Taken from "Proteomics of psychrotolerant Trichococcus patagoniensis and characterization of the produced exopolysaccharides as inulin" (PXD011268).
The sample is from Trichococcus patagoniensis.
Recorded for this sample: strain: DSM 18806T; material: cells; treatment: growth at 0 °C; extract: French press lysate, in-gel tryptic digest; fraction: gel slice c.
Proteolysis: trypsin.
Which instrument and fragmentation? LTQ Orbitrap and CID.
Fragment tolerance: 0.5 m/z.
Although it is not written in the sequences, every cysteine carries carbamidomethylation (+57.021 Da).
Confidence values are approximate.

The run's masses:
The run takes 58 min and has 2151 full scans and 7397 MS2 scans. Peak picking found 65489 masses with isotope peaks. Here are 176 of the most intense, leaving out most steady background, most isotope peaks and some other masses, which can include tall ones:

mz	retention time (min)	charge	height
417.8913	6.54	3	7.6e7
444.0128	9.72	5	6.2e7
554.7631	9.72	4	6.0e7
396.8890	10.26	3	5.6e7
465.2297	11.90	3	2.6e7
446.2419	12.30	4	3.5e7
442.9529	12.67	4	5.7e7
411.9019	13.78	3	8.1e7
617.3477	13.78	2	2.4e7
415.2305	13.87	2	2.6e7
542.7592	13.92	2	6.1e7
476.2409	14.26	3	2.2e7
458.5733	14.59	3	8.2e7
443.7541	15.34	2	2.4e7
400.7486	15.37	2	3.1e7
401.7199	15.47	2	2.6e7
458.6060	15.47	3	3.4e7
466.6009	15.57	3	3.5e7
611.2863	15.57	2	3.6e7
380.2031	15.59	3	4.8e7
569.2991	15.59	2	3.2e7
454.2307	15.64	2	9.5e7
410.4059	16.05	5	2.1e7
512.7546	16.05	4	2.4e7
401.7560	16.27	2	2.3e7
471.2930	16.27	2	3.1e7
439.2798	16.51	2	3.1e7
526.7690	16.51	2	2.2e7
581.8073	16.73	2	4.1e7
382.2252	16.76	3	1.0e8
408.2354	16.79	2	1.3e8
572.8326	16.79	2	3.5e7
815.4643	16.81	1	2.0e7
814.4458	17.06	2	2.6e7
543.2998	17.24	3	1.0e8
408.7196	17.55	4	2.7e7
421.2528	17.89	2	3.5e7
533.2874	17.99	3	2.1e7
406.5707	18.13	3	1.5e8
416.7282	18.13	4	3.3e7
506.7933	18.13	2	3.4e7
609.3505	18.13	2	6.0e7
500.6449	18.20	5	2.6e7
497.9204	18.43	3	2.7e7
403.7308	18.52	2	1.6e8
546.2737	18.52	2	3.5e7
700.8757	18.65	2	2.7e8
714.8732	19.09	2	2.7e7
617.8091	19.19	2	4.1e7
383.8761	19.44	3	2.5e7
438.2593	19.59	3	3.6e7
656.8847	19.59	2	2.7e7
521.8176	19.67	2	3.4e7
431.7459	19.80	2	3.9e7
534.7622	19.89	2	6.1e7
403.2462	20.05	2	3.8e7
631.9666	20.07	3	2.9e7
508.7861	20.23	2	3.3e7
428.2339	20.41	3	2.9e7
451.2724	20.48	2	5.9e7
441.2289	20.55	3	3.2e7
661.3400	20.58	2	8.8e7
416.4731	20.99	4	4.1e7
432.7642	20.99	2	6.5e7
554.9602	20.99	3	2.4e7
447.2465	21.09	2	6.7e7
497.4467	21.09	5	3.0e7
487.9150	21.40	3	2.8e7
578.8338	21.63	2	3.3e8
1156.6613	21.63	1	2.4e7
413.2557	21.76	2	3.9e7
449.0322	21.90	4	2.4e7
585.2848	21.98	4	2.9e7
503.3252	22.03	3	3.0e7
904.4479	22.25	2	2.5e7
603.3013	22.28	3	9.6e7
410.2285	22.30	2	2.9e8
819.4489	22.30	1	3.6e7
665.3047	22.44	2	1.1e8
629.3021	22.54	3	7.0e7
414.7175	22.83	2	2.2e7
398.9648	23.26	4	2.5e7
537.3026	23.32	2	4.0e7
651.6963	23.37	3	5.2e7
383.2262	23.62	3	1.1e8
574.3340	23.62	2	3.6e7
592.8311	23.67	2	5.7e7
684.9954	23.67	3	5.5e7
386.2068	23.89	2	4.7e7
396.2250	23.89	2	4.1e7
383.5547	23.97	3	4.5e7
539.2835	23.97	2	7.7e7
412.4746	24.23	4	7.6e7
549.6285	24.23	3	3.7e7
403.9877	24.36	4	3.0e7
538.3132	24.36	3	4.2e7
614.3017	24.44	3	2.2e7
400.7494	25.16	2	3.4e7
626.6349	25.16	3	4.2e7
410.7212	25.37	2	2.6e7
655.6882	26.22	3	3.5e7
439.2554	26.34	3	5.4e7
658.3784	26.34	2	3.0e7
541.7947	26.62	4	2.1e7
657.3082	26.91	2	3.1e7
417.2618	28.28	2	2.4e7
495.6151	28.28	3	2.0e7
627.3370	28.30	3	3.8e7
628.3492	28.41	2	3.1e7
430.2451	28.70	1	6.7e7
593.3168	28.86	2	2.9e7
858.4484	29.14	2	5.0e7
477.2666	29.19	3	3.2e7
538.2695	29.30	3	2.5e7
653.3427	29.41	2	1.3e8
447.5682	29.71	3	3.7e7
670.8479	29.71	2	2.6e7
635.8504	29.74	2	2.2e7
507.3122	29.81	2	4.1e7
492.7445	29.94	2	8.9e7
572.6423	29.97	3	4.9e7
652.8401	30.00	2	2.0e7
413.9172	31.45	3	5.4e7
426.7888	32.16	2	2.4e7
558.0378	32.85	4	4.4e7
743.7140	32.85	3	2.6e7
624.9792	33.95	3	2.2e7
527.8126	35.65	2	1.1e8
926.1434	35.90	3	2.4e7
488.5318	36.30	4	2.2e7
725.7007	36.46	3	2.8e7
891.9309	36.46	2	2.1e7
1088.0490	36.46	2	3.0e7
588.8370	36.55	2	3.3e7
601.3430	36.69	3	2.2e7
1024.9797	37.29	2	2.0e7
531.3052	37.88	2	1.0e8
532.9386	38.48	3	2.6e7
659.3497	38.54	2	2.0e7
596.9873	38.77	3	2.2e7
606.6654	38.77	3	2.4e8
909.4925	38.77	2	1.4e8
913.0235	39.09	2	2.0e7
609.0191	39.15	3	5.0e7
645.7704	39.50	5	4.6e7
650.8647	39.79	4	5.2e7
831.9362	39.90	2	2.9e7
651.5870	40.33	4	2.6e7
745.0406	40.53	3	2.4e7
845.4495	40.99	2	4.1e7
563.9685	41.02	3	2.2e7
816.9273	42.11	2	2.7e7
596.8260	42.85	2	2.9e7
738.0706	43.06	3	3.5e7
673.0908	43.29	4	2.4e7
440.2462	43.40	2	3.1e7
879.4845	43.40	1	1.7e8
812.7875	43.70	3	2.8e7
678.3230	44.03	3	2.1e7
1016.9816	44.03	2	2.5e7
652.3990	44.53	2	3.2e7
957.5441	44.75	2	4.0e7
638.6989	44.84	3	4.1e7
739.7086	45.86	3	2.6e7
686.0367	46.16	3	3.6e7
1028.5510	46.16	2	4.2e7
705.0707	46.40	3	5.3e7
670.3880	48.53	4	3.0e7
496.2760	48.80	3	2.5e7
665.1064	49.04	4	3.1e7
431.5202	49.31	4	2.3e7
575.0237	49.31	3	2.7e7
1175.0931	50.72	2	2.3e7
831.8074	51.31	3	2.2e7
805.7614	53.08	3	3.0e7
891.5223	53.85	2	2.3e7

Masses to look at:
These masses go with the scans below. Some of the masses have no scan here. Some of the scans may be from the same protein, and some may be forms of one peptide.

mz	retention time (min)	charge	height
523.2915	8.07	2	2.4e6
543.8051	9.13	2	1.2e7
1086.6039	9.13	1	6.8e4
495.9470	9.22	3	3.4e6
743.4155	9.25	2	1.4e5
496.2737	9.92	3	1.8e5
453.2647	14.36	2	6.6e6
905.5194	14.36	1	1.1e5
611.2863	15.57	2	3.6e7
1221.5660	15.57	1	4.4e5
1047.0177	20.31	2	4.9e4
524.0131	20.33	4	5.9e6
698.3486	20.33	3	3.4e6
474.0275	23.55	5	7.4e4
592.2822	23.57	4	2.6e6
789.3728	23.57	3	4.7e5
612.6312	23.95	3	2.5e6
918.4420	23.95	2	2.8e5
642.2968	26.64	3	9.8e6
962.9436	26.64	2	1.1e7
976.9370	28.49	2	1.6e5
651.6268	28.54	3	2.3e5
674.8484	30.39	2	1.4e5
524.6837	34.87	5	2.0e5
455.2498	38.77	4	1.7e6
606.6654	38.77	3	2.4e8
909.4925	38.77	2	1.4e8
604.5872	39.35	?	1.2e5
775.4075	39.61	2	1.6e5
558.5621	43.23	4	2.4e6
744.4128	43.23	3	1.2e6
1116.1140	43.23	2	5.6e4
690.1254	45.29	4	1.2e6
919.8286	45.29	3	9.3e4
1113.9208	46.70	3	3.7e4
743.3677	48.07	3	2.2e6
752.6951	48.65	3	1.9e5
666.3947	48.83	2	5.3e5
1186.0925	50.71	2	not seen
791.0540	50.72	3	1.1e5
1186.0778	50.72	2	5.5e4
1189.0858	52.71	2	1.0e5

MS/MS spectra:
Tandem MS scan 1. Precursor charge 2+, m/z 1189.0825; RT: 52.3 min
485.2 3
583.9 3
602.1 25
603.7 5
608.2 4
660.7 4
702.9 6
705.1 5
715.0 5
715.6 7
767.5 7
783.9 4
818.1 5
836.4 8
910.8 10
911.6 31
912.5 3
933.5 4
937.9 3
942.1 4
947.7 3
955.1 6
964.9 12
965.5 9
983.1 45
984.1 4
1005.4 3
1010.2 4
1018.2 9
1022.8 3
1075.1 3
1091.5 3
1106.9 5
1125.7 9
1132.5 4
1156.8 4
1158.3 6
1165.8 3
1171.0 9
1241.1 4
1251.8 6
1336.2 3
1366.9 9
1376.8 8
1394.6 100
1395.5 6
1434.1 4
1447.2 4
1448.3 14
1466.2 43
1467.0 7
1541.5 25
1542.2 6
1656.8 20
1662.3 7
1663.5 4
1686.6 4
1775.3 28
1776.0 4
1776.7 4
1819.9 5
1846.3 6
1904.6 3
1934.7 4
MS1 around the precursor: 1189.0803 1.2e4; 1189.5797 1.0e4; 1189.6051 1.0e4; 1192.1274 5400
Match: DLLTDYDFPGDDVPVIAGS(+27.99)ALR
Estimated probability: 0.75
Source protein: Elongation factor Tu (tuf, A0A2T5IP87), if the peptide is right
What each peak is:
mz,ion
602.1,y(6)+
836.4,b(7)+
910.8,y(17)++
911.6,y(9)+
912.5,y(9)+ M+1
965.5,b(8)-H2O+
983.1,b(8)+
984.1,b(8)+ M+1
1075.1,y(20)++
1125.7,y(11)+
1376.8,y(14)-H2O+
1394.6,y(14)+
1395.5,y(14)+ M+1
1541.5,y(15)+
1656.8,y(16)+
1776.0,b(16)+
1819.9,y(17)+

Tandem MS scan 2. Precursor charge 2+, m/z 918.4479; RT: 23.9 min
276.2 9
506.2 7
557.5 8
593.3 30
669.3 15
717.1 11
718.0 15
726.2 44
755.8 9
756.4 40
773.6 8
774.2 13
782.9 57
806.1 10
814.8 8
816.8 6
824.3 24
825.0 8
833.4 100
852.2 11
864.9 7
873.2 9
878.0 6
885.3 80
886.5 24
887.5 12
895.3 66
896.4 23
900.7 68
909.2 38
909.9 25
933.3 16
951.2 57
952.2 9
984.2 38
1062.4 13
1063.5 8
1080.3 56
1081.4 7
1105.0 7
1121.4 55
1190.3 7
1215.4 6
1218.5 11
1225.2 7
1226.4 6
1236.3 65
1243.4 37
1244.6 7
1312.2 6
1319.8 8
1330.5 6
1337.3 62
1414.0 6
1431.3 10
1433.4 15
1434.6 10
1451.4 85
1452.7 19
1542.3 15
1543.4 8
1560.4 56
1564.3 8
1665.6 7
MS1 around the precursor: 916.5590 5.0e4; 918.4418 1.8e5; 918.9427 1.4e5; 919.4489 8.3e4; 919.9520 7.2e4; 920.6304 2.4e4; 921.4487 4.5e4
Match: GITINTS(+27.99)HVEYSTETR
Estimated probability: 0.85
Source protein: Elongation factor Tu (tuf, A0A2T5IP87)
What each peak is:
mz,ion
506.2,y(4)+
593.3,y(5)+
669.3,y(11)++
717.1,y(12)-H2O++
726.2,y(12)++
773.6,y(13)-H2O++
782.9,y(13)++
833.4,y(14)++
852.2,b(8)+
885.3,y(7)+
886.5,y(7)+ M+1
909.2,p-H2O++
933.3,b(9)-H2O+
951.2,b(9)+
952.2,b(9)+ M+1
984.2,y(8)+
1062.4,b(10)-H2O+
1063.5,b(10)-H2O+ M+1
1080.3,b(10)+
1081.4,b(10)+ M+1
1121.4,y(9)+
1215.4,a(11)+
1236.3,y(10)+
1243.4,b(11)+
1330.5,b(12)+
1337.3,y(11)+
1431.3,b(13)+
1433.4,y(12)-H2O+
1434.6,y(12)-H2O+ M+1
1451.4,y(12)+
1560.4,b(14)+
1665.6,y(14)+

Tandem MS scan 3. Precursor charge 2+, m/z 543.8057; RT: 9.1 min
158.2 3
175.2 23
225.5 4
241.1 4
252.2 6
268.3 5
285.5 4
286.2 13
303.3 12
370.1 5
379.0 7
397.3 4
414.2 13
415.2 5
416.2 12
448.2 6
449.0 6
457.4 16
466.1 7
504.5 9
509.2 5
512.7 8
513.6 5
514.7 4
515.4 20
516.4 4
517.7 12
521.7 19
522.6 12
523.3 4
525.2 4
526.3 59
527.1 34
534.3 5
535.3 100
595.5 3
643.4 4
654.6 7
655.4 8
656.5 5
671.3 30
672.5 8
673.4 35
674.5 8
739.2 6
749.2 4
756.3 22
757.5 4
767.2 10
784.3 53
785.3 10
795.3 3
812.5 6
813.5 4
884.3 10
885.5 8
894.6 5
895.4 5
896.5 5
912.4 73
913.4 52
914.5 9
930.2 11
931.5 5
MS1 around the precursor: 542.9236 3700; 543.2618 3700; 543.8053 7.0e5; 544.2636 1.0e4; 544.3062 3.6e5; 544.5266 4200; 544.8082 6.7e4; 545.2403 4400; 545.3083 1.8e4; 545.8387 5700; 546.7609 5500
Match: GVTREQIQR
Estimated probability: 0.95
Source protein: Elongation factor Tu (tuf, A0A2T5IP87)
What each peak is:
mz,ion
175.2,y(1)+
286.2,y(2)-NH3+
303.3,y(2)+
414.2,b(4)+
416.2,y(3)+
515.4,y(8)++
525.2,b(5)-H2O+
526.3,b(5)-NH3+ or y(4)-H2O+
643.4,a(6)+
655.4,y(5)-H2O+
671.3,b(6)+
673.4,y(5)+
674.5,y(5)+ M+1
756.3,a(7)+
784.3,b(7)+
785.3,b(7)+ M+1
894.6,b(8)-H2O+
895.4,b(8)-NH3+
912.4,b(8)+
913.4,b(8)+ M+1

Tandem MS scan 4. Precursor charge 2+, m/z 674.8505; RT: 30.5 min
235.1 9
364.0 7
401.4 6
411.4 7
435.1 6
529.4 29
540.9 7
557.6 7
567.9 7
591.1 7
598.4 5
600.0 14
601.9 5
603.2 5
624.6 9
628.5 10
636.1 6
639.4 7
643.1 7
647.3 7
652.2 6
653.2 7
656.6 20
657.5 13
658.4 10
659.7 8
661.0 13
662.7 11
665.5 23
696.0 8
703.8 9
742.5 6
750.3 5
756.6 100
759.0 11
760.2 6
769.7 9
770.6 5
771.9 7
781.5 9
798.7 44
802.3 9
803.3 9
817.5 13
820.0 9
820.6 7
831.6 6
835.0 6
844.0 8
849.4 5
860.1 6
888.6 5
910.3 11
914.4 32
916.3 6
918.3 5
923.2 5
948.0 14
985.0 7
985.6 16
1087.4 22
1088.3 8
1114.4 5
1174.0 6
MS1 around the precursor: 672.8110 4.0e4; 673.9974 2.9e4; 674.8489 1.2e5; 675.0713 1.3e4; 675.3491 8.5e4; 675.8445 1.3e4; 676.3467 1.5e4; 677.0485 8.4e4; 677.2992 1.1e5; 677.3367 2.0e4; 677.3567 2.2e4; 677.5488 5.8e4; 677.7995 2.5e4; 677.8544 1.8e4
Match: YAEAGDNVGALLR
Estimated probability: 0.99
Source protein: Elongation factor Tu (tuf, A0A2T5IP87)
What each peak is:
mz,ion
235.1,b(2)+
364.0,b(3)+
401.4,y(3)+
435.1,b(4)+
529.4,y(5)+
628.5,y(6)+
742.5,y(7)+
802.3,b(8)-H2O+
803.3,b(8)-NH3+
849.4,a(9)+
914.4,y(9)+
985.6,y(10)+
1114.4,y(11)+

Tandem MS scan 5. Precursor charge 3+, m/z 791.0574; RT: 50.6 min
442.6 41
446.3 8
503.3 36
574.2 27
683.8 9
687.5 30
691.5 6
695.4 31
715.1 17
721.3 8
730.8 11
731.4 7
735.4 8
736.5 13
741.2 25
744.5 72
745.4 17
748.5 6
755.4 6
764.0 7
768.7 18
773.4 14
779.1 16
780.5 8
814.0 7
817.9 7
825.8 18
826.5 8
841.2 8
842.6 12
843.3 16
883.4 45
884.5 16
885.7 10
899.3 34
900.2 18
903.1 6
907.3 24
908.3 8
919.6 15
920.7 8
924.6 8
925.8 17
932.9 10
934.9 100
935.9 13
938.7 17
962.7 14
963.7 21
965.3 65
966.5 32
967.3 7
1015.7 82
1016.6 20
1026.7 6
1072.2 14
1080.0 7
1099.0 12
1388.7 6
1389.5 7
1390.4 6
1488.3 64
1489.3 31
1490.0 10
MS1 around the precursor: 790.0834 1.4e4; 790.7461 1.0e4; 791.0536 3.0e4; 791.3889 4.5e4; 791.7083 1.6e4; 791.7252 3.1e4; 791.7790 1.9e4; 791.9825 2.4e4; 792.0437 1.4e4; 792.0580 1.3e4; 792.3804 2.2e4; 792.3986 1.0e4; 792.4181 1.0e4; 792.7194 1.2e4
Match: DLLTDYDFPGDDVPVIAGSALR with a sodium ion in place of a proton (+21.982 Da) (unlocalised)
Estimated probability: 0.90
Source protein: Elongation factor Tu (tuf, A0A2T5IP87)
What each peak is:
mz,ion
446.3,y(4)+
503.3,y(5)+
574.2,y(6)+
687.5,y(7)+
721.3,b(6)+
744.5,b(13)++
768.7,y(15)++
825.8,y(16)++
843.3,b(15)++
883.4,y(9)+
884.5,y(9)+ M+1
899.3,b(16)++
907.3,y(17)++
925.8,b(17)-H2O++
934.9,b(17)++
963.7,b(18)++
965.3,y(18)++ or b(8)-H2O+
1015.7,y(19)++
1072.2,y(20)++
1099.0,b(21)++
1388.7,y(14)+
1389.5,b(12)+
1390.4,b(12)+ M+1

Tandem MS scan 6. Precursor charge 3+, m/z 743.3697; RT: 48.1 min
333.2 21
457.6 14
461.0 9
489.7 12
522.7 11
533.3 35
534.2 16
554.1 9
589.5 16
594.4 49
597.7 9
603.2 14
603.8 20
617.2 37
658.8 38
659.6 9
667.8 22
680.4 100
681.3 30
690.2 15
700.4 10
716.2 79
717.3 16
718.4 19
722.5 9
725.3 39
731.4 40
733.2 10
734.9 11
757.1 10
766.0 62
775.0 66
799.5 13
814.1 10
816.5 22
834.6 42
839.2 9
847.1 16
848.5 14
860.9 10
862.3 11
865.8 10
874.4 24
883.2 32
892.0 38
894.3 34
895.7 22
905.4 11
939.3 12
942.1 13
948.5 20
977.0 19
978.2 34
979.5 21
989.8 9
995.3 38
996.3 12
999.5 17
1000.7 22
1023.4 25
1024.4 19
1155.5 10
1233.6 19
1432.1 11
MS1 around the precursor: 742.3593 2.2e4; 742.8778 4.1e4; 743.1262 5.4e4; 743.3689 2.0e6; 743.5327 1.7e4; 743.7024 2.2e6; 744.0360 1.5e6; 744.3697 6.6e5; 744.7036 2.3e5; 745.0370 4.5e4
Match: QTDKPFM(+15.99)MPIEDVFSITGR
Estimated probability: 0.50
Close rivals: QTDKPFMM(+15.99)PIEDVFSITGR - 0.45
Source protein: Elongation factor Tu (tuf, A0A2T5IP87)
What each peak is for the first candidate:
mz,ion
333.2,y(3)+
533.3,y(5)+
534.2,y(5)+ M+1
594.4,b(10)-H2O++
603.2,b(10)++
617.2,y(11)++
658.8,b(11)-H2O++
667.8,b(11)++
680.4,y(6)+
681.3,y(6)+ M+1
725.3,b(12)++
766.0,b(13)-H2O++
775.0,b(13)++
848.5,b(14)++
892.0,b(15)++
894.3,y(8)+
948.5,b(16)++
995.3,b(8)+
996.3,b(8)+ M+1
1023.4,y(9)+
1024.4,y(9)+ M+1
1233.6,y(11)+

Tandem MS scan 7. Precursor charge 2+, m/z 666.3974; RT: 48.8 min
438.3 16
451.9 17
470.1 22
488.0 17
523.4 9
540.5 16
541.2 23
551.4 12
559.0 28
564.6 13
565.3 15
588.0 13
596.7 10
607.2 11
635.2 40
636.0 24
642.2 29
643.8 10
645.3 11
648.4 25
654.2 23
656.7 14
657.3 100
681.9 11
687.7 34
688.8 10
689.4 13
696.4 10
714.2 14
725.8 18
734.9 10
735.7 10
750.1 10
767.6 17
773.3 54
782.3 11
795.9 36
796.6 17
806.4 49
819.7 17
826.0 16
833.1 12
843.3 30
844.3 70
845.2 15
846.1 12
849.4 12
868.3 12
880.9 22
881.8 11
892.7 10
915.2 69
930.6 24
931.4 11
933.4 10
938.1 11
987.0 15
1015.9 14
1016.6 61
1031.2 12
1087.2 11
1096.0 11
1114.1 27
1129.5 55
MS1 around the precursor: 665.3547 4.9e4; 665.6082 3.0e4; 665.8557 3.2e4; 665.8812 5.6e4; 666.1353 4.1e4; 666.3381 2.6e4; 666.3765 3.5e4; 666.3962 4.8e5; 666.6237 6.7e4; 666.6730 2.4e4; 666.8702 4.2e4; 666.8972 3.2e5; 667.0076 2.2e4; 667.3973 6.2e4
Match: TTLTAAIT(+27.99)TVLAK
Estimated probability: 0.75
Close rivals: TTLTAAITT(+27.99)VLAK - 0.15
Source protein: Elongation factor Tu (tuf, A0A2T5IP87)
What each peak is for the first candidate:
mz,ion
470.1,b(5)-H2O+
488.0,b(5)+
541.2,b(6)-H2O+
559.0,b(6)+
565.3,y(11)++
654.2,b(7)-H2O+
657.3,p-H2O++
773.3,y(7)+
844.3,y(8)+
845.2,y(8)+ M+1
915.2,y(9)+
1016.6,y(10)+
1129.5,y(11)+

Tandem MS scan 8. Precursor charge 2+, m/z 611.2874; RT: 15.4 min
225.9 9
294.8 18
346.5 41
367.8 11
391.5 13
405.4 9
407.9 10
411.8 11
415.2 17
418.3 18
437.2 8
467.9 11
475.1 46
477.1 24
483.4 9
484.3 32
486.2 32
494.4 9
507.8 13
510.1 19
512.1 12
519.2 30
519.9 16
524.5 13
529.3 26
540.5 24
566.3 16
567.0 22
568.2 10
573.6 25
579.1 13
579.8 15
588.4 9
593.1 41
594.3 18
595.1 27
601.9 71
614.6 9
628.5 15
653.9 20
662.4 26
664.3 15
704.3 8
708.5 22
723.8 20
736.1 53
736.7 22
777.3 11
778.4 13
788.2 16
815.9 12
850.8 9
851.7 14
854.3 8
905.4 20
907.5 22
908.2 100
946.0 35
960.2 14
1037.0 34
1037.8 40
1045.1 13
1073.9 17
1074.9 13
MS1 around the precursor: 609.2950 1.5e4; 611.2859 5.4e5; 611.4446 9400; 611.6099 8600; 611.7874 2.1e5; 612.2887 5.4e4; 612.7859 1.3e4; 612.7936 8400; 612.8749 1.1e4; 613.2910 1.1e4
Match: ALEGDPAYEEK
Estimated probability: 0.99
Source protein: Elongation factor Tu (tuf, A0A2T5IP87)
What each peak is:
mz,ion
467.9,b(5)-H2O+
486.2,b(5)+
519.2,y(9)++
601.9,p-H2O++
736.1,y(6)+
908.2,y(8)+
946.0,b(9)+
1037.0,y(9)+

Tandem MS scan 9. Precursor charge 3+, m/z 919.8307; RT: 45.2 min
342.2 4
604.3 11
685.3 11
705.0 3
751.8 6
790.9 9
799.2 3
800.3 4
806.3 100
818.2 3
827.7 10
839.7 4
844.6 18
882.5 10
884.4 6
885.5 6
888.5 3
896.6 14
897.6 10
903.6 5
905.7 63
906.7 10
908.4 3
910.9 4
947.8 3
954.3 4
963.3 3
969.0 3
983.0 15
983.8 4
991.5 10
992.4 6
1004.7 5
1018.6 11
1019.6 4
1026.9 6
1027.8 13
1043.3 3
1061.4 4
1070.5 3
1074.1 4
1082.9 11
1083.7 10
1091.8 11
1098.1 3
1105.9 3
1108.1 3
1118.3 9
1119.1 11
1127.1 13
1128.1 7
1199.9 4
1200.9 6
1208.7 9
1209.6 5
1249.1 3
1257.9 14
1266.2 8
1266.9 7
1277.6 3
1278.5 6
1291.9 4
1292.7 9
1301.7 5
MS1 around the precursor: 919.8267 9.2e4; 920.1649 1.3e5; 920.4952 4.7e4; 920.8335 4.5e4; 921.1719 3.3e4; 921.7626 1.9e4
Match: LLDYAEAGDNVGALLRGVTREQIQR
Estimated probability: 0.99
Source protein: Elongation factor Tu (tuf, A0A2T5IP87)
What each peak is:
mz,ion
342.2,b(3)+
604.3,y(16)+++
685.3,y(19)+++
799.2,y(14)++
806.3,y(22)+++
827.7,b(16)-H2O++
844.6,y(23)+++
882.5,y(24)+++
896.6,y(16)-H2O++
905.7,y(16)++
991.5,y(18)++
1043.3,b(20)++
1082.9,y(20)-H2O++ or y(20)-NH3++
1091.8,y(20)++
1118.3,y(21)-H2O++
1127.1,y(21)++
1208.7,y(22)++
1266.2,y(23)++

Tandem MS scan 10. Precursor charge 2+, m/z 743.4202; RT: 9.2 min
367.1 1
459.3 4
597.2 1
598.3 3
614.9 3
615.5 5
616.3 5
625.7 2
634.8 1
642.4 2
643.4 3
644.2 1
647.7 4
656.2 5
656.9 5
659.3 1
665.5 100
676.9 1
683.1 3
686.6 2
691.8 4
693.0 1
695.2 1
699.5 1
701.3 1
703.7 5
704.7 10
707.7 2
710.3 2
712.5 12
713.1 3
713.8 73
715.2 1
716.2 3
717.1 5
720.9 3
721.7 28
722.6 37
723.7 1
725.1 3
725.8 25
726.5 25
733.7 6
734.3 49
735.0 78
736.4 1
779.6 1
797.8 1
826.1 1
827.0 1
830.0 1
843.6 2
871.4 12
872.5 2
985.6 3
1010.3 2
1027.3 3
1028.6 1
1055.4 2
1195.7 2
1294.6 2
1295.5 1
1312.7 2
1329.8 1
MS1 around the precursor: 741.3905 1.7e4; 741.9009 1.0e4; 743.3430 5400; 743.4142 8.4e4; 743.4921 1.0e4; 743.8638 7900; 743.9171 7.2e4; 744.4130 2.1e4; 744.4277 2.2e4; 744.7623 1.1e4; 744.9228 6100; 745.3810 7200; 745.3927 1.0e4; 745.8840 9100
Match: GTVATGRVERGQVR
Estimated probability: 0.85
Source protein: Elongation factor Tu (tuf, A0A2T5IP87)
What each peak is:
mz,ion
614.9,y(11)++
643.4,b(7)+
644.2,b(7)+ M+1
726.5,y(6)-H2O+
734.3,p-H2O++
843.6,y(7)+
871.4,b(9)+
872.5,b(9)+ M+1

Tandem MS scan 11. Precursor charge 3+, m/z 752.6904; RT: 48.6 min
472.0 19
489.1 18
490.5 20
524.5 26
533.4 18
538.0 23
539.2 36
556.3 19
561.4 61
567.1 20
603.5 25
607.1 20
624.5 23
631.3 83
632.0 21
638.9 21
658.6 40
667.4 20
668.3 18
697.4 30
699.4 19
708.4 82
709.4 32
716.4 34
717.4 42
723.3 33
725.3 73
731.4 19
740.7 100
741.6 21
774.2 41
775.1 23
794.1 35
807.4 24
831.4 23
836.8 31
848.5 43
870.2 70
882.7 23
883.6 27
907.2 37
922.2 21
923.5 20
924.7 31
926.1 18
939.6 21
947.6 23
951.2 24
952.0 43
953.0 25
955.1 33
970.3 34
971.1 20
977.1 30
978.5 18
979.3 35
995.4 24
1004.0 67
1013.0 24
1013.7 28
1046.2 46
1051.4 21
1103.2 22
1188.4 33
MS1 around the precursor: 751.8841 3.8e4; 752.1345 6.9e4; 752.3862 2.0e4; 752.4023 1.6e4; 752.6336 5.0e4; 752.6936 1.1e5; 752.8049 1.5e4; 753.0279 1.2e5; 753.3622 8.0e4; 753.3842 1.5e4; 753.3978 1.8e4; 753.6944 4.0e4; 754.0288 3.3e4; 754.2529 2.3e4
Match: QTDKPFMM(+15.99)PIEDVFS(+27.99)ITGR
Estimated probability: 0.45
Close rivals: QTDKPFMM(+15.99)PIEDVFSIT(+27.99)GR - 0.25; QTDKPFM(+15.99)MPIEDVFS(+27.99)ITGR - 0.15
Source protein: Elongation factor Tu (tuf, A0A2T5IP87)
What each peak is for the first candidate:
mz,ion
561.4,y(5)+
603.5,b(10)++
631.3,y(11)++
699.4,b(6)-H2O+
708.4,y(6)+
709.4,y(6)+ M+1
717.4,b(6)+
725.3,b(12)++
807.4,y(7)+
831.4,b(7)-NH3+
848.5,b(7)+ or b(14)++
978.5,b(8)-NH3+
995.4,b(8)+
1013.0,b(17)++
1051.4,y(9)+

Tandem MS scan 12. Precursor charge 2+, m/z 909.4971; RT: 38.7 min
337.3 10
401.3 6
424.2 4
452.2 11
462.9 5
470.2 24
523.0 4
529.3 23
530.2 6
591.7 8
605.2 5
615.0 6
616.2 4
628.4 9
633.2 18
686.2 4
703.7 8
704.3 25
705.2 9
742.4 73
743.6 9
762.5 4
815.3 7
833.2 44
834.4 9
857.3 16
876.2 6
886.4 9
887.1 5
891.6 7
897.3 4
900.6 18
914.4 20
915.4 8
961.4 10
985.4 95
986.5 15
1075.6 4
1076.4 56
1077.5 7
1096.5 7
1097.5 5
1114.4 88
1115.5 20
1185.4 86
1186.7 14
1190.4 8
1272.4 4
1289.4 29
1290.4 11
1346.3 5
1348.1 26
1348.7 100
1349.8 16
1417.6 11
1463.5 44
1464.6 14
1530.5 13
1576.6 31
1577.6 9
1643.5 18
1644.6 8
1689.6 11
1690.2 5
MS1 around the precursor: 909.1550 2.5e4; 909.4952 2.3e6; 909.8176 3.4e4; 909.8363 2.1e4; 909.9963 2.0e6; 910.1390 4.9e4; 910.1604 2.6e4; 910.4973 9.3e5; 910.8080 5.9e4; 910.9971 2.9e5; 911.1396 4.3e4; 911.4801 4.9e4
Relative to scan 4, this peptide measures about 469.29 Da heavier. Recurring here: scan 4's y(3)+, y(5)+, y(6)+, y(7)+, y(9)+, y(10)+ and y(11)+. Shifted by that mass: that scan's b(2)+ to 704.3 (b(6)+ here), b(3)+ to 833.2 (b(7)+ here).
Match: KLLDYAEAGDNVGALLR
Estimated probability: 0.99
Source protein: Elongation factor Tu (tuf, A0A2T5IP87)
What each peak is:
mz,ion
337.3,b(3)-H2O+
401.3,y(3)+
452.2,b(4)-H2O+
470.2,b(4)+
529.3,y(5)+
530.2,y(5)+ M+1
605.2,a(5)+
615.0,b(5)-H2O+
628.4,y(6)+
633.2,b(5)+
686.2,b(6)-H2O+
704.3,b(6)+
705.2,b(6)+ M+1
742.4,y(7)+
743.6,y(7)+ M+1
815.3,b(7)-H2O+
833.2,b(7)+
834.4,b(7)+ M+1
857.3,y(8)+
876.2,a(8)+
886.4,b(8)-H2O+
897.3,y(9)-NH3+
900.6,p-H2O++
914.4,y(9)+
915.4,y(9)+ M+1
961.4,b(9)+
985.4,y(10)+
986.5,y(10)+ M+1
1076.4,b(10)+
1077.5,b(10)+ M+1
1096.5,y(11)-H2O+
1114.4,y(11)+
1115.5,y(11)+ M+1
1185.4,y(12)+
1190.4,b(11)+
1272.4,b(12)-NH3+
1289.4,b(12)+
1290.4,b(12)+ M+1
1346.3,b(13)+
1348.7,y(13)+
1349.8,y(13)+ M+1
1417.6,b(14)+
1463.5,y(14)+
1464.6,y(14)+ M+1
1530.5,b(15)+
1576.6,y(15)+
1577.6,y(15)+ M+1
1643.5,b(16)+
1644.6,b(16)+ M+1
1689.6,y(16)+

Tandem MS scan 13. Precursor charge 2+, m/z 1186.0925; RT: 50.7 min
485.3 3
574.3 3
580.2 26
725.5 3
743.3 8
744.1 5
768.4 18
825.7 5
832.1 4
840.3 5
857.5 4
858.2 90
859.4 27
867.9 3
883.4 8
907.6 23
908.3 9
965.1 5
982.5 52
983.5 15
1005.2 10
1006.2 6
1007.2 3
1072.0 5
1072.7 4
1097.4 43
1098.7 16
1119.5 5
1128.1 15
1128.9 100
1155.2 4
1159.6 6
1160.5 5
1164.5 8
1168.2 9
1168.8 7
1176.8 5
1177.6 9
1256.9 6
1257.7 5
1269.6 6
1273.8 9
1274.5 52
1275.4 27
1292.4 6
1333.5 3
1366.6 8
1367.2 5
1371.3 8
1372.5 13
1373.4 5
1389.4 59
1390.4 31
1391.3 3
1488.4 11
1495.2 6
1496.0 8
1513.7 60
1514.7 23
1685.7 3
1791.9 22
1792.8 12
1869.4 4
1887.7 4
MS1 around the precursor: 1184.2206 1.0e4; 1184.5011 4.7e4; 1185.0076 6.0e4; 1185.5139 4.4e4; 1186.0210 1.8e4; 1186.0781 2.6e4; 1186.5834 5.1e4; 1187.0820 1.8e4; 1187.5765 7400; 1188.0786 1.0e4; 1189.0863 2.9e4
Match: no confident match

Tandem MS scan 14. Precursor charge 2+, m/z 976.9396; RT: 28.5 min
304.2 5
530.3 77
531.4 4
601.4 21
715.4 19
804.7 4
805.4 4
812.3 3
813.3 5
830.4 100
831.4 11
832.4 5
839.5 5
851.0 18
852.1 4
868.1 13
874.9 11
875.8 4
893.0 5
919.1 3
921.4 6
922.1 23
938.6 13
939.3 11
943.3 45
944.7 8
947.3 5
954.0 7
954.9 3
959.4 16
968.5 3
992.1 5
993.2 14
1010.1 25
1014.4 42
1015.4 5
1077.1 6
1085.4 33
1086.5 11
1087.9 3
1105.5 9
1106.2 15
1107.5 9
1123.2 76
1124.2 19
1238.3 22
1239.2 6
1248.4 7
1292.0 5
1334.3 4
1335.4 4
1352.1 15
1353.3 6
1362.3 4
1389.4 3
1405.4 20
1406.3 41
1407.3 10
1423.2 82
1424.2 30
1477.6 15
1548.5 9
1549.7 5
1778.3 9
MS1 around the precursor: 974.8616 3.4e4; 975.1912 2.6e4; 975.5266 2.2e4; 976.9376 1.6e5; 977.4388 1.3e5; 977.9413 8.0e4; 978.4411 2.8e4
Match: GFAEAS(+27.99)NYAAIDNAPEER
Estimated probability: 0.90
Source protein: Elongation factor Tu (tuf, A0A2T5IP87)
What each peak is:
mz,ion
304.2,y(2)+
530.3,y(4)+
531.4,y(4)+ M+1
601.4,y(5)+
715.4,y(6)+
812.3,y(7)-H2O+
813.3,y(7)-NH3+
830.4,y(7)+
831.4,y(7)+ M+1
839.5,y(15)++
851.0,b(8)-NH3+
852.1,b(8)-NH3+ M+1
868.1,b(8)+
874.9,y(16)++
921.4,b(9)-H2O+
922.1,b(9)-NH3+
939.3,b(9)+
943.3,y(8)+
993.2,b(10)-NH3+
1010.1,b(10)+
1014.4,y(9)+
1015.4,y(9)+ M+1
1085.4,y(10)+
1086.5,y(10)+ M+1
1105.5,b(11)-H2O+
1106.2,b(11)-NH3+
1123.2,b(11)+
1124.2,b(11)+ M+1
1238.3,b(12)+
1239.2,b(12)+ M+1
1248.4,y(11)+
1334.3,b(13)-H2O+
1335.4,b(13)-NH3+
1362.3,y(12)+
1405.4,b(14)-H2O+
1477.6,y(13)+
1548.5,y(14)+

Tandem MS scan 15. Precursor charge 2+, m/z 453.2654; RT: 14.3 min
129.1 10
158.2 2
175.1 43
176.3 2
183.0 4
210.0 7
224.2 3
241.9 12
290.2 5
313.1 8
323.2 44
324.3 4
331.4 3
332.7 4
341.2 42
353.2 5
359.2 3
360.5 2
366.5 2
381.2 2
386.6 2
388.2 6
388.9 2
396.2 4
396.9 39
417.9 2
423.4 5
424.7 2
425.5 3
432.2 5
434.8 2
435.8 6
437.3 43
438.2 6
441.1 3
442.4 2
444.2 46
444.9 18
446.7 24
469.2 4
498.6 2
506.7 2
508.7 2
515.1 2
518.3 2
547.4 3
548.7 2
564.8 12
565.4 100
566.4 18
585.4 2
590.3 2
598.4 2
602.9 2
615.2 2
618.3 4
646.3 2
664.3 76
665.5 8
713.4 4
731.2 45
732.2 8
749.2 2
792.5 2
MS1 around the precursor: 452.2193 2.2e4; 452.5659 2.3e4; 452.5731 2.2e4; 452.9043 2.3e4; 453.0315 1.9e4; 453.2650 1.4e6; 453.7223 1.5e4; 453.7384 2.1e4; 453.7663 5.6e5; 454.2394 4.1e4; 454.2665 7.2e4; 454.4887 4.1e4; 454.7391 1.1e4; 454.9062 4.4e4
Match: (+42.01)-AKVKFDR
Estimated probability: 0.99
Source protein: Elongation factor Tu (tuf, A0A2T5IP87)
What each peak is:
mz,ion
175.1,y(1)+
224.2,b(2)-H2O+
241.9,b(2)+
290.2,y(2)+
313.1,a(3)+
323.2,b(3)-H2O+
341.2,b(3)+
396.9,y(6)++
437.3,y(3)+
438.2,y(3)+ M+1
444.2,p-H2O++
469.2,b(4)+
547.4,y(4)-H2O+
565.4,y(4)+
566.4,y(4)+ M+1
598.4,b(5)-H2O+
646.3,y(5)-H2O+
664.3,y(5)+
665.5,y(5)+ M+1
713.4,b(6)-H2O+
731.2,b(6)+
732.2,b(6)+ M+1
792.5,y(6)+

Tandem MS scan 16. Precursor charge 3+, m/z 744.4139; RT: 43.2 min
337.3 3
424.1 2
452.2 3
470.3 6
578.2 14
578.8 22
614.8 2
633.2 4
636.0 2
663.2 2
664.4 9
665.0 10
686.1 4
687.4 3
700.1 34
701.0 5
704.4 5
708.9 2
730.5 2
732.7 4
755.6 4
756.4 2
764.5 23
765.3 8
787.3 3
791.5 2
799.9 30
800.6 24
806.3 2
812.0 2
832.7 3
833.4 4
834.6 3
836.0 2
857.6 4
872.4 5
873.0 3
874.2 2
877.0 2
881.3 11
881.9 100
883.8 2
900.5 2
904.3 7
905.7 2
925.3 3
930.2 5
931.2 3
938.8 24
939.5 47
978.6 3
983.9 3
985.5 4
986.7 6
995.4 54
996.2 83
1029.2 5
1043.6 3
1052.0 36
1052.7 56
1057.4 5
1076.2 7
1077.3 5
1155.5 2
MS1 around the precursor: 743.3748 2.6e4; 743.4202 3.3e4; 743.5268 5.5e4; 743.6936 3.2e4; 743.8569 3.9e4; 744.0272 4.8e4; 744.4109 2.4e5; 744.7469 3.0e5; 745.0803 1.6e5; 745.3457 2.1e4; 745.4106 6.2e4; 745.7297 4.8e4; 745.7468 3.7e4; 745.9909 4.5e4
Against scan 12, this peptide measures about 413.24 Da heavier. Recurring here: scan 12's b(4)+, b(5)+, b(6)+ and b(7)+. Shifted by that mass: scan 12's y(7)+ to 1155.5 (y(11)+ here).
Match: KLLDYAEAGDNVGALLRGVTR
Estimated probability: 0.99
Source protein: Elongation factor Tu (tuf, A0A2T5IP87)
What each peak is:
mz,ion
452.2,b(4)-H2O+
470.3,b(4)+
578.8,y(11)++
633.2,b(5)+
636.0,y(12)++
664.4,y(13)++
687.4,b(6)-NH3+
700.1,y(14)++
704.4,b(6)+
764.5,y(15)++
799.9,y(16)++
833.4,b(7)+
881.9,y(17)++
900.5,b(17)++
904.3,b(8)+
938.8,y(18)++
978.6,b(19)++
995.4,y(19)++
1029.2,b(20)++
1052.0,y(20)++
1155.5,y(11)+

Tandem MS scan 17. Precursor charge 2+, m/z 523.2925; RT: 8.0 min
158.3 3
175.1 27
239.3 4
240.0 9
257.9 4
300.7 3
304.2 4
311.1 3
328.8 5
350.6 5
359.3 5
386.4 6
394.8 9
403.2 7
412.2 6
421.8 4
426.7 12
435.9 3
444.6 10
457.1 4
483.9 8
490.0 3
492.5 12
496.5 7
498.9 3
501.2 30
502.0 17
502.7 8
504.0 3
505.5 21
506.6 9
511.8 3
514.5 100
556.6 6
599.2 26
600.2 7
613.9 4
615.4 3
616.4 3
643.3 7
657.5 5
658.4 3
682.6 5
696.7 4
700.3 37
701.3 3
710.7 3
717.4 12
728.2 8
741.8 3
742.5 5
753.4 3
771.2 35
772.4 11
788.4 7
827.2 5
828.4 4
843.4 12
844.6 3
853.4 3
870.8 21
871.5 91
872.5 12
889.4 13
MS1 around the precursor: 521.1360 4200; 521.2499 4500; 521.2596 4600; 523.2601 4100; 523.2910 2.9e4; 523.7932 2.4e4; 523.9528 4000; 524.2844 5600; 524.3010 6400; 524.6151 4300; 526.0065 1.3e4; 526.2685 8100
Relative to scan 10, the neutral mass is about 440.26 Da lighter. The peaks in common include that scan's b(7)+ and b(9)+. Shifted by that mass, divided by the ion's charge: that scan's y(7)+ to 403.2 (y(3)+ here), y(11)++ to 394.8 (y(7)++ here).
Match: GTVATGRVER
Estimated probability: 0.99
Source protein: Elongation factor Tu (tuf, A0A2T5IP87)
What each peak is:
mz,ion
175.1,y(1)+
240.0,b(3)-H2O+
304.2,y(2)+
311.1,b(4)-H2O+
394.8,y(7)++
403.2,y(3)+
412.2,b(5)-H2O+
444.6,y(8)++
514.5,p-H2O++
616.4,y(5)+
643.3,b(7)+
717.4,y(6)+
742.5,b(8)+
788.4,y(7)+
871.5,b(9)+
872.5,b(9)+ M+1

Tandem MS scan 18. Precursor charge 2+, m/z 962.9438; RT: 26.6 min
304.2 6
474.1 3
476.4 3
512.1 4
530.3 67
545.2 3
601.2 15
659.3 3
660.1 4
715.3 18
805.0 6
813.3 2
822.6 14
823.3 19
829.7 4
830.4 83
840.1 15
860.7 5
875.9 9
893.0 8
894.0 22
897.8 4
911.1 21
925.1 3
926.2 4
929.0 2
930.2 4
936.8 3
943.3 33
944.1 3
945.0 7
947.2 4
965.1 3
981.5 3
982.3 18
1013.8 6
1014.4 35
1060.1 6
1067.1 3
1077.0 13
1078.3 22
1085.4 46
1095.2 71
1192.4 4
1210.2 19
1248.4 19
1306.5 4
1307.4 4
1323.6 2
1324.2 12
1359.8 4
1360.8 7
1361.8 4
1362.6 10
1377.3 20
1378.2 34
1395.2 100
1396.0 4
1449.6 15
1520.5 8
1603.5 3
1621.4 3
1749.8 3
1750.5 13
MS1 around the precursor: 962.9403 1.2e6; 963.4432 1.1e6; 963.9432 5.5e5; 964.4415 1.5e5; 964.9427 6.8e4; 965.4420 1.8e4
Relative to scan 14, the neutral mass is about 27.99 Da lighter. Shared peaks include that scan's y(5)+, y(6)+, y(7)+, y(8)+, y(9)+, y(10)+, y(11)+ and y(12)+. Shifted by that mass: scan 14's b(8)+ to 840.1, b(9)+ to 911.1, b(10)+ to 982.3, b(11)+ to 1095.2, b(12)+ to 1210.2.
Match: GFAEASNYAAIDNAPEER
Estimated probability: 0.99
Source protein: Elongation factor Tu (tuf, A0A2T5IP87)
What each peak is:
mz,ion
304.2,y(2)+
512.1,y(4)-H2O+
530.3,y(4)+
545.2,b(6)-H2O+
601.2,y(5)+
660.1,b(7)-NH3+
715.3,y(6)+
813.3,y(7)-NH3+
823.3,b(8)-NH3+
830.4,y(7)+
840.1,b(8)+
860.7,y(16)++
894.0,b(9)-NH3+
911.1,b(9)+
926.2,y(8)-NH3+
943.3,y(8)+
965.1,b(10)-NH3+
982.3,b(10)+
1014.4,y(9)+
1078.3,b(11)-NH3+
1085.4,y(10)+
1095.2,b(11)+
1192.4,b(12)-H2O+
1210.2,b(12)+
1248.4,y(11)+
1306.5,b(13)-H2O+
1307.4,b(13)-NH3+
1324.2,b(13)+
1362.6,y(12)+
1377.3,b(14)-H2O+
1395.2,b(14)+
1449.6,y(13)+
1520.5,y(14)+
1603.5,b(16)-H2O+
1621.4,b(16)+
1750.5,b(17)+

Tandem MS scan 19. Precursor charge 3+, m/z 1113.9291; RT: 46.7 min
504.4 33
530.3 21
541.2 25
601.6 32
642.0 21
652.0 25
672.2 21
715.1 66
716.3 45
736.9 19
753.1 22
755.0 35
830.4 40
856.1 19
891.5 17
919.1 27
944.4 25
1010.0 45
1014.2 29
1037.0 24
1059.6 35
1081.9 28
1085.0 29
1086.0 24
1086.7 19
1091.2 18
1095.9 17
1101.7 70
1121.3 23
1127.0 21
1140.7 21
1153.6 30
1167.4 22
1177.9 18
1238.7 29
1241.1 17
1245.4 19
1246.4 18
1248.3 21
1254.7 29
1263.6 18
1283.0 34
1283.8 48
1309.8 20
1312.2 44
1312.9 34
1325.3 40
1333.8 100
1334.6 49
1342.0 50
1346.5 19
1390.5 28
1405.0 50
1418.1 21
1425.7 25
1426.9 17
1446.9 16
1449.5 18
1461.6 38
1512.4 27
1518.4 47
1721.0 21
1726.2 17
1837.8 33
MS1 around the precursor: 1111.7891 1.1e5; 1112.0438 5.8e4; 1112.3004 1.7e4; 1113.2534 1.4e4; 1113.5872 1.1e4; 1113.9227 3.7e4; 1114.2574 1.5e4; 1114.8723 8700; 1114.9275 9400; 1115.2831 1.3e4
Match: TTLTAAITTVLAKKGFAEASNYAAIDNAPEER with an M+2 precursor
Estimated probability: 0.95
Source protein: Elongation factor Tu (tuf, A0A2T5IP87)
What each peak is:
mz,ion
530.3,y(4)+
541.2,b(6)-H2O+
672.2,b(7)+
715.1,y(6)+
830.4,y(7)+
856.1,y(24)+++
1014.2,y(9)+
1086.7,b(11)+
1091.2,y(20)++
1127.0,b(22)++ or y(21)++
1153.6,b(23)-H2O++
1248.3,y(11)+
1254.7,b(25)++
1283.0,y(24)++
1312.2,b(26)++
1333.8,y(25)++
1390.5,y(26)++
1405.0,b(28)++
1425.7,y(27)++
1449.5,y(13)+
1461.6,y(28)++

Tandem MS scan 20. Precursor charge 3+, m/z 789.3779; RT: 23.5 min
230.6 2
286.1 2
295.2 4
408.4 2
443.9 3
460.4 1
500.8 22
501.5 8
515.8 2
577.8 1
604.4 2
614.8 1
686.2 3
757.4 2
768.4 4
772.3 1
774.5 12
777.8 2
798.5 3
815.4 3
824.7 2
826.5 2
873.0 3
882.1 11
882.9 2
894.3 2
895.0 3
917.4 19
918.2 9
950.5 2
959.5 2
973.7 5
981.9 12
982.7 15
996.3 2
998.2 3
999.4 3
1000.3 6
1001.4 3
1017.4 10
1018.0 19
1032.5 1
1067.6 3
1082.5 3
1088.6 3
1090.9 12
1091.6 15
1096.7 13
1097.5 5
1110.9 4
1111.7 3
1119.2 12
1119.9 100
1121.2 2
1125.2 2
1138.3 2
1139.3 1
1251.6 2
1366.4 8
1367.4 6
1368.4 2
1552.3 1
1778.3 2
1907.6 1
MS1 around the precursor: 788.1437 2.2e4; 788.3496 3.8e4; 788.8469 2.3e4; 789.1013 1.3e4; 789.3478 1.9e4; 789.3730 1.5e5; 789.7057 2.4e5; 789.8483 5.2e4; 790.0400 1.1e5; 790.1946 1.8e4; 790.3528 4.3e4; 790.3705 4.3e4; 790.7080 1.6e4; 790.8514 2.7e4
Match: KGFAEAS(+27.99)NYAAIDNAPEERER
Estimated probability: 0.90
Source protein: Elongation factor Tu (tuf, A0A2T5IP87)
What each peak is:
mz,ion
295.2,y(4)++
443.9,y(7)++
500.8,y(8)++
686.2,y(12)++
798.5,y(6)-NH3+
873.0,y(15)-H2O++
882.1,y(15)++
917.4,y(16)++
981.9,y(17)++
1000.3,y(8)+
1001.4,y(8)+ M+1
1017.4,y(18)++
1067.6,b(10)+
1090.9,y(19)++
1096.7,b(20)++
1119.9,y(20)++
1138.3,b(11)+
1139.3,b(11)+ M+1
1251.6,b(12)+
1366.4,b(13)+
1367.4,b(13)+ M+1

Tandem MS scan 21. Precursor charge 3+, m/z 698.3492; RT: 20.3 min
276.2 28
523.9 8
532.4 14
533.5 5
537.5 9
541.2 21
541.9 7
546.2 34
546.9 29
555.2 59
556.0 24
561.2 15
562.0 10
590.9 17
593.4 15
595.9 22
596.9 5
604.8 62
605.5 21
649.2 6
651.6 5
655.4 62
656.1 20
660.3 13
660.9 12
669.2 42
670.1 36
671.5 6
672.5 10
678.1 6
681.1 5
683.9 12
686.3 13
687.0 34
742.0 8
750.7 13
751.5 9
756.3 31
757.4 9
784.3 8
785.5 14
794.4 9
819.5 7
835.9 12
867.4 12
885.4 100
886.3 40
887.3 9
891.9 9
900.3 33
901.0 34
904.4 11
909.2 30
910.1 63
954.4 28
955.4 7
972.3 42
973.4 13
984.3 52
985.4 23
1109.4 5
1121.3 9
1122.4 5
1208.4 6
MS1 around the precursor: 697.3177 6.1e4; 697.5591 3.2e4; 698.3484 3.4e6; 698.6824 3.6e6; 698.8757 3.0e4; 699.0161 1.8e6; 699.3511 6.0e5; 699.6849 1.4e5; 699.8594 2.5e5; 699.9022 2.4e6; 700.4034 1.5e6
Compared with scan 2, the neutral mass is about 257.14 Da heavier. The peaks in common include that scan's y(5)+, y(8)+ and y(9)+. Shifted by that mass: scan 2's b(8)+ to 1109.4 (b(10)+ here).
Match: ERGITINTSHVEYSTETR
Estimated probability: 0.99
Source protein: Elongation factor Tu (tuf, A0A2T5IP87)
What each peak is:
mz,ion
276.2,y(2)+
555.2,b(10)++
561.2,y(9)++
593.4,y(5)+
595.9,b(11)-H2O++ or y(10)-H2O++
604.8,y(10)++ or b(11)++
655.4,y(11)++
660.3,b(12)-H2O++
669.2,b(12)++
742.0,b(13)-H2O++
750.7,b(13)++
756.3,y(6)+
757.4,y(6)+ M+1
784.3,b(7)+
785.5,b(14)-H2O++
794.4,b(14)++
819.5,y(14)++
835.9,b(15)-H2O++
885.4,y(7)+ or b(8)+
900.3,b(16)-H2O++
904.4,y(16)++
909.2,b(16)++
954.4,b(9)-H2O+
972.3,b(9)+
973.4,b(9)+ M+1
984.3,y(8)+
985.4,y(8)+ M+1
1109.4,b(10)+
1121.3,y(9)+
1122.4,y(9)+ M+1

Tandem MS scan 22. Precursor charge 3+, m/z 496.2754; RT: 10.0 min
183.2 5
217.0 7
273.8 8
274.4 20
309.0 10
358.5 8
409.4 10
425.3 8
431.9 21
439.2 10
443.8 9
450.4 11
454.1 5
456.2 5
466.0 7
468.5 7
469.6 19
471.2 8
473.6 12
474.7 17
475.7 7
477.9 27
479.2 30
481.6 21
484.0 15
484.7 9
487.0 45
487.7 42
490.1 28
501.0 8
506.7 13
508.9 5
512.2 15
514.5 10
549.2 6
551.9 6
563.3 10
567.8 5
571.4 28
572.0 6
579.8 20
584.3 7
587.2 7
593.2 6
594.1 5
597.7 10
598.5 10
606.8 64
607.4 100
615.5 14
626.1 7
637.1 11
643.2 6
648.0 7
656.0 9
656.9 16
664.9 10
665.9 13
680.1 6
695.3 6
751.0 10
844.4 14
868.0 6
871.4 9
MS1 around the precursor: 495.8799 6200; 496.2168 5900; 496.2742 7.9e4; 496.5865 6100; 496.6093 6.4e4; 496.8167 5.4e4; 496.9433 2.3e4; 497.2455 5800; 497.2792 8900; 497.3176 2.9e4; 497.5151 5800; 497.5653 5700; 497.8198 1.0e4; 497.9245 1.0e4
Against scan 17, the neutral mass is about 441.23 Da heavier. Recurring here: that scan's b(9)+. Moved by the same mass, divided by the ion's charge: that scan's y(3)+ to 844.4 (y(7)+ here), y(7)++ to 615.5 (y(11)++ here), y(8)++ to 664.9 (y(12)++ here).
Match: GTVATGRVERGQ(+0.98)VR
Estimated probability: 0.98
Source protein: Elongation factor Tu (tuf, A0A2T5IP87)
What each peak is:
mz,ion
274.4,y(2)+
309.0,y(5)++
443.8,y(12)+++
501.0,y(8)++
514.5,b(10)++
579.8,y(10)++
598.5,b(12)-H2O++ or y(5)-H2O+
607.4,b(12)++
615.5,y(11)++
656.9,b(13)++
664.9,y(12)++
844.4,y(7)+
871.4,b(9)+

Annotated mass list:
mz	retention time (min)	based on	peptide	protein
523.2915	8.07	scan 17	GTVATGRVER	tuf
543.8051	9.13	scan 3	GVTREQIQR	tuf
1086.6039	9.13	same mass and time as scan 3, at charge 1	GVTREQIQR	tuf
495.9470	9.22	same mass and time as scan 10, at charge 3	GTVATGRVERGQVR	tuf
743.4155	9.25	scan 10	GTVATGRVERGQVR	tuf
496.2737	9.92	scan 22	GTVATGRVERGQ(+0.98)VR	tuf
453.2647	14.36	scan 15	(+42.01)-AKVKFDR	tuf
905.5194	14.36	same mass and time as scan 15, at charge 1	(+42.01)-AKVKFDR	tuf
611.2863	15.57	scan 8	ALEGDPAYEEK	tuf
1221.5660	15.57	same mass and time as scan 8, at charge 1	ALEGDPAYEEK	tuf
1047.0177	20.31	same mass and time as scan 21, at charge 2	ERGITINTSHVEYSTETR	tuf
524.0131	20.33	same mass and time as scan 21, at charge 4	ERGITINTSHVEYSTETR	tuf
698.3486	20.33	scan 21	ERGITINTSHVEYSTETR	tuf
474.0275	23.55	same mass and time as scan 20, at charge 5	KGFAEAS(+27.99)NYAAIDNAPEERER	tuf
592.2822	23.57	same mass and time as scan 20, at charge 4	KGFAEAS(+27.99)NYAAIDNAPEERER	tuf
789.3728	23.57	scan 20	KGFAEAS(+27.99)NYAAIDNAPEERER	tuf
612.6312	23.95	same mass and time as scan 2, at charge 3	GITINTS(+27.99)HVEYSTETR	tuf
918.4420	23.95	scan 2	GITINTS(+27.99)HVEYSTETR	tuf
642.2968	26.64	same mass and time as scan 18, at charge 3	GFAEASNYAAIDNAPEER	tuf
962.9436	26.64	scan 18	GFAEASNYAAIDNAPEER	tuf
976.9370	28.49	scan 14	GFAEAS(+27.99)NYAAIDNAPEER	tuf
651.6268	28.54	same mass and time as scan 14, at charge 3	GFAEAS(+27.99)NYAAIDNAPEER	tuf
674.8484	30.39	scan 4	YAEAGDNVGALLR	tuf
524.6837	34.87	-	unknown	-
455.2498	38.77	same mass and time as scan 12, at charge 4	KLLDYAEAGDNVGALLR	tuf
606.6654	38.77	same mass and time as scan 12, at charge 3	KLLDYAEAGDNVGALLR	tuf
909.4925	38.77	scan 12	KLLDYAEAGDNVGALLR	tuf
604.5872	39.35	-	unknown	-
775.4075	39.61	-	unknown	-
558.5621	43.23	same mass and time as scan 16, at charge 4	KLLDYAEAGDNVGALLRGVTR	tuf
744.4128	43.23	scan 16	KLLDYAEAGDNVGALLRGVTR	tuf
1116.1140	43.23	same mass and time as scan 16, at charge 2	KLLDYAEAGDNVGALLRGVTR	tuf
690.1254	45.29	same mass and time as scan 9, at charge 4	LLDYAEAGDNVGALLRGVTREQIQR	tuf
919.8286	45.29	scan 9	LLDYAEAGDNVGALLRGVTREQIQR	tuf
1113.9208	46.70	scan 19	TTLTAAITTVLAKKGFAEASNYAAIDNAPEER with an M+2 precursor	tuf
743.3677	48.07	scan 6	QTDKPFM(+15.99)MPIEDVFSITGR (site uncertain)	tuf
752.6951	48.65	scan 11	QTDKPFMM(+15.99)PIEDVFS(+27.99)ITGR (site uncertain)	tuf
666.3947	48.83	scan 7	TTLTAAIT(+27.99)TVLAK (site uncertain)	tuf
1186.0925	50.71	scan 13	unknown	-
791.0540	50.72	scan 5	DLLTDYDFPGDDVPVIAGSALR + a sodium ion in place of a proton (+21.982 Da) (site open)	tuf
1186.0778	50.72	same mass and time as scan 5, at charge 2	DLLTDYDFPGDDVPVIAGSALR with a sodium ion in place of a proton (+21.982 Da) (unlocalised)	tuf
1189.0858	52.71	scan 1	DLLTDYDFPGDDVPVIAGS(+27.99)ALR (uncertain)	tuf, if the peptide is right

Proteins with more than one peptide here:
- Scans 2, 3, 4, 5, 6, 7, 8, 9, 10, 11, 12, 14, 15, 16, 17, 18, 19, 20, 21 and 22: 17 peptides of Elongation factor Tu (tuf, A0A2T5IP87). These scans cover residues 2-8, 26-75, 156-188, 206-238 and 265-290 of its 395 residues. Scan 1 may belong here too.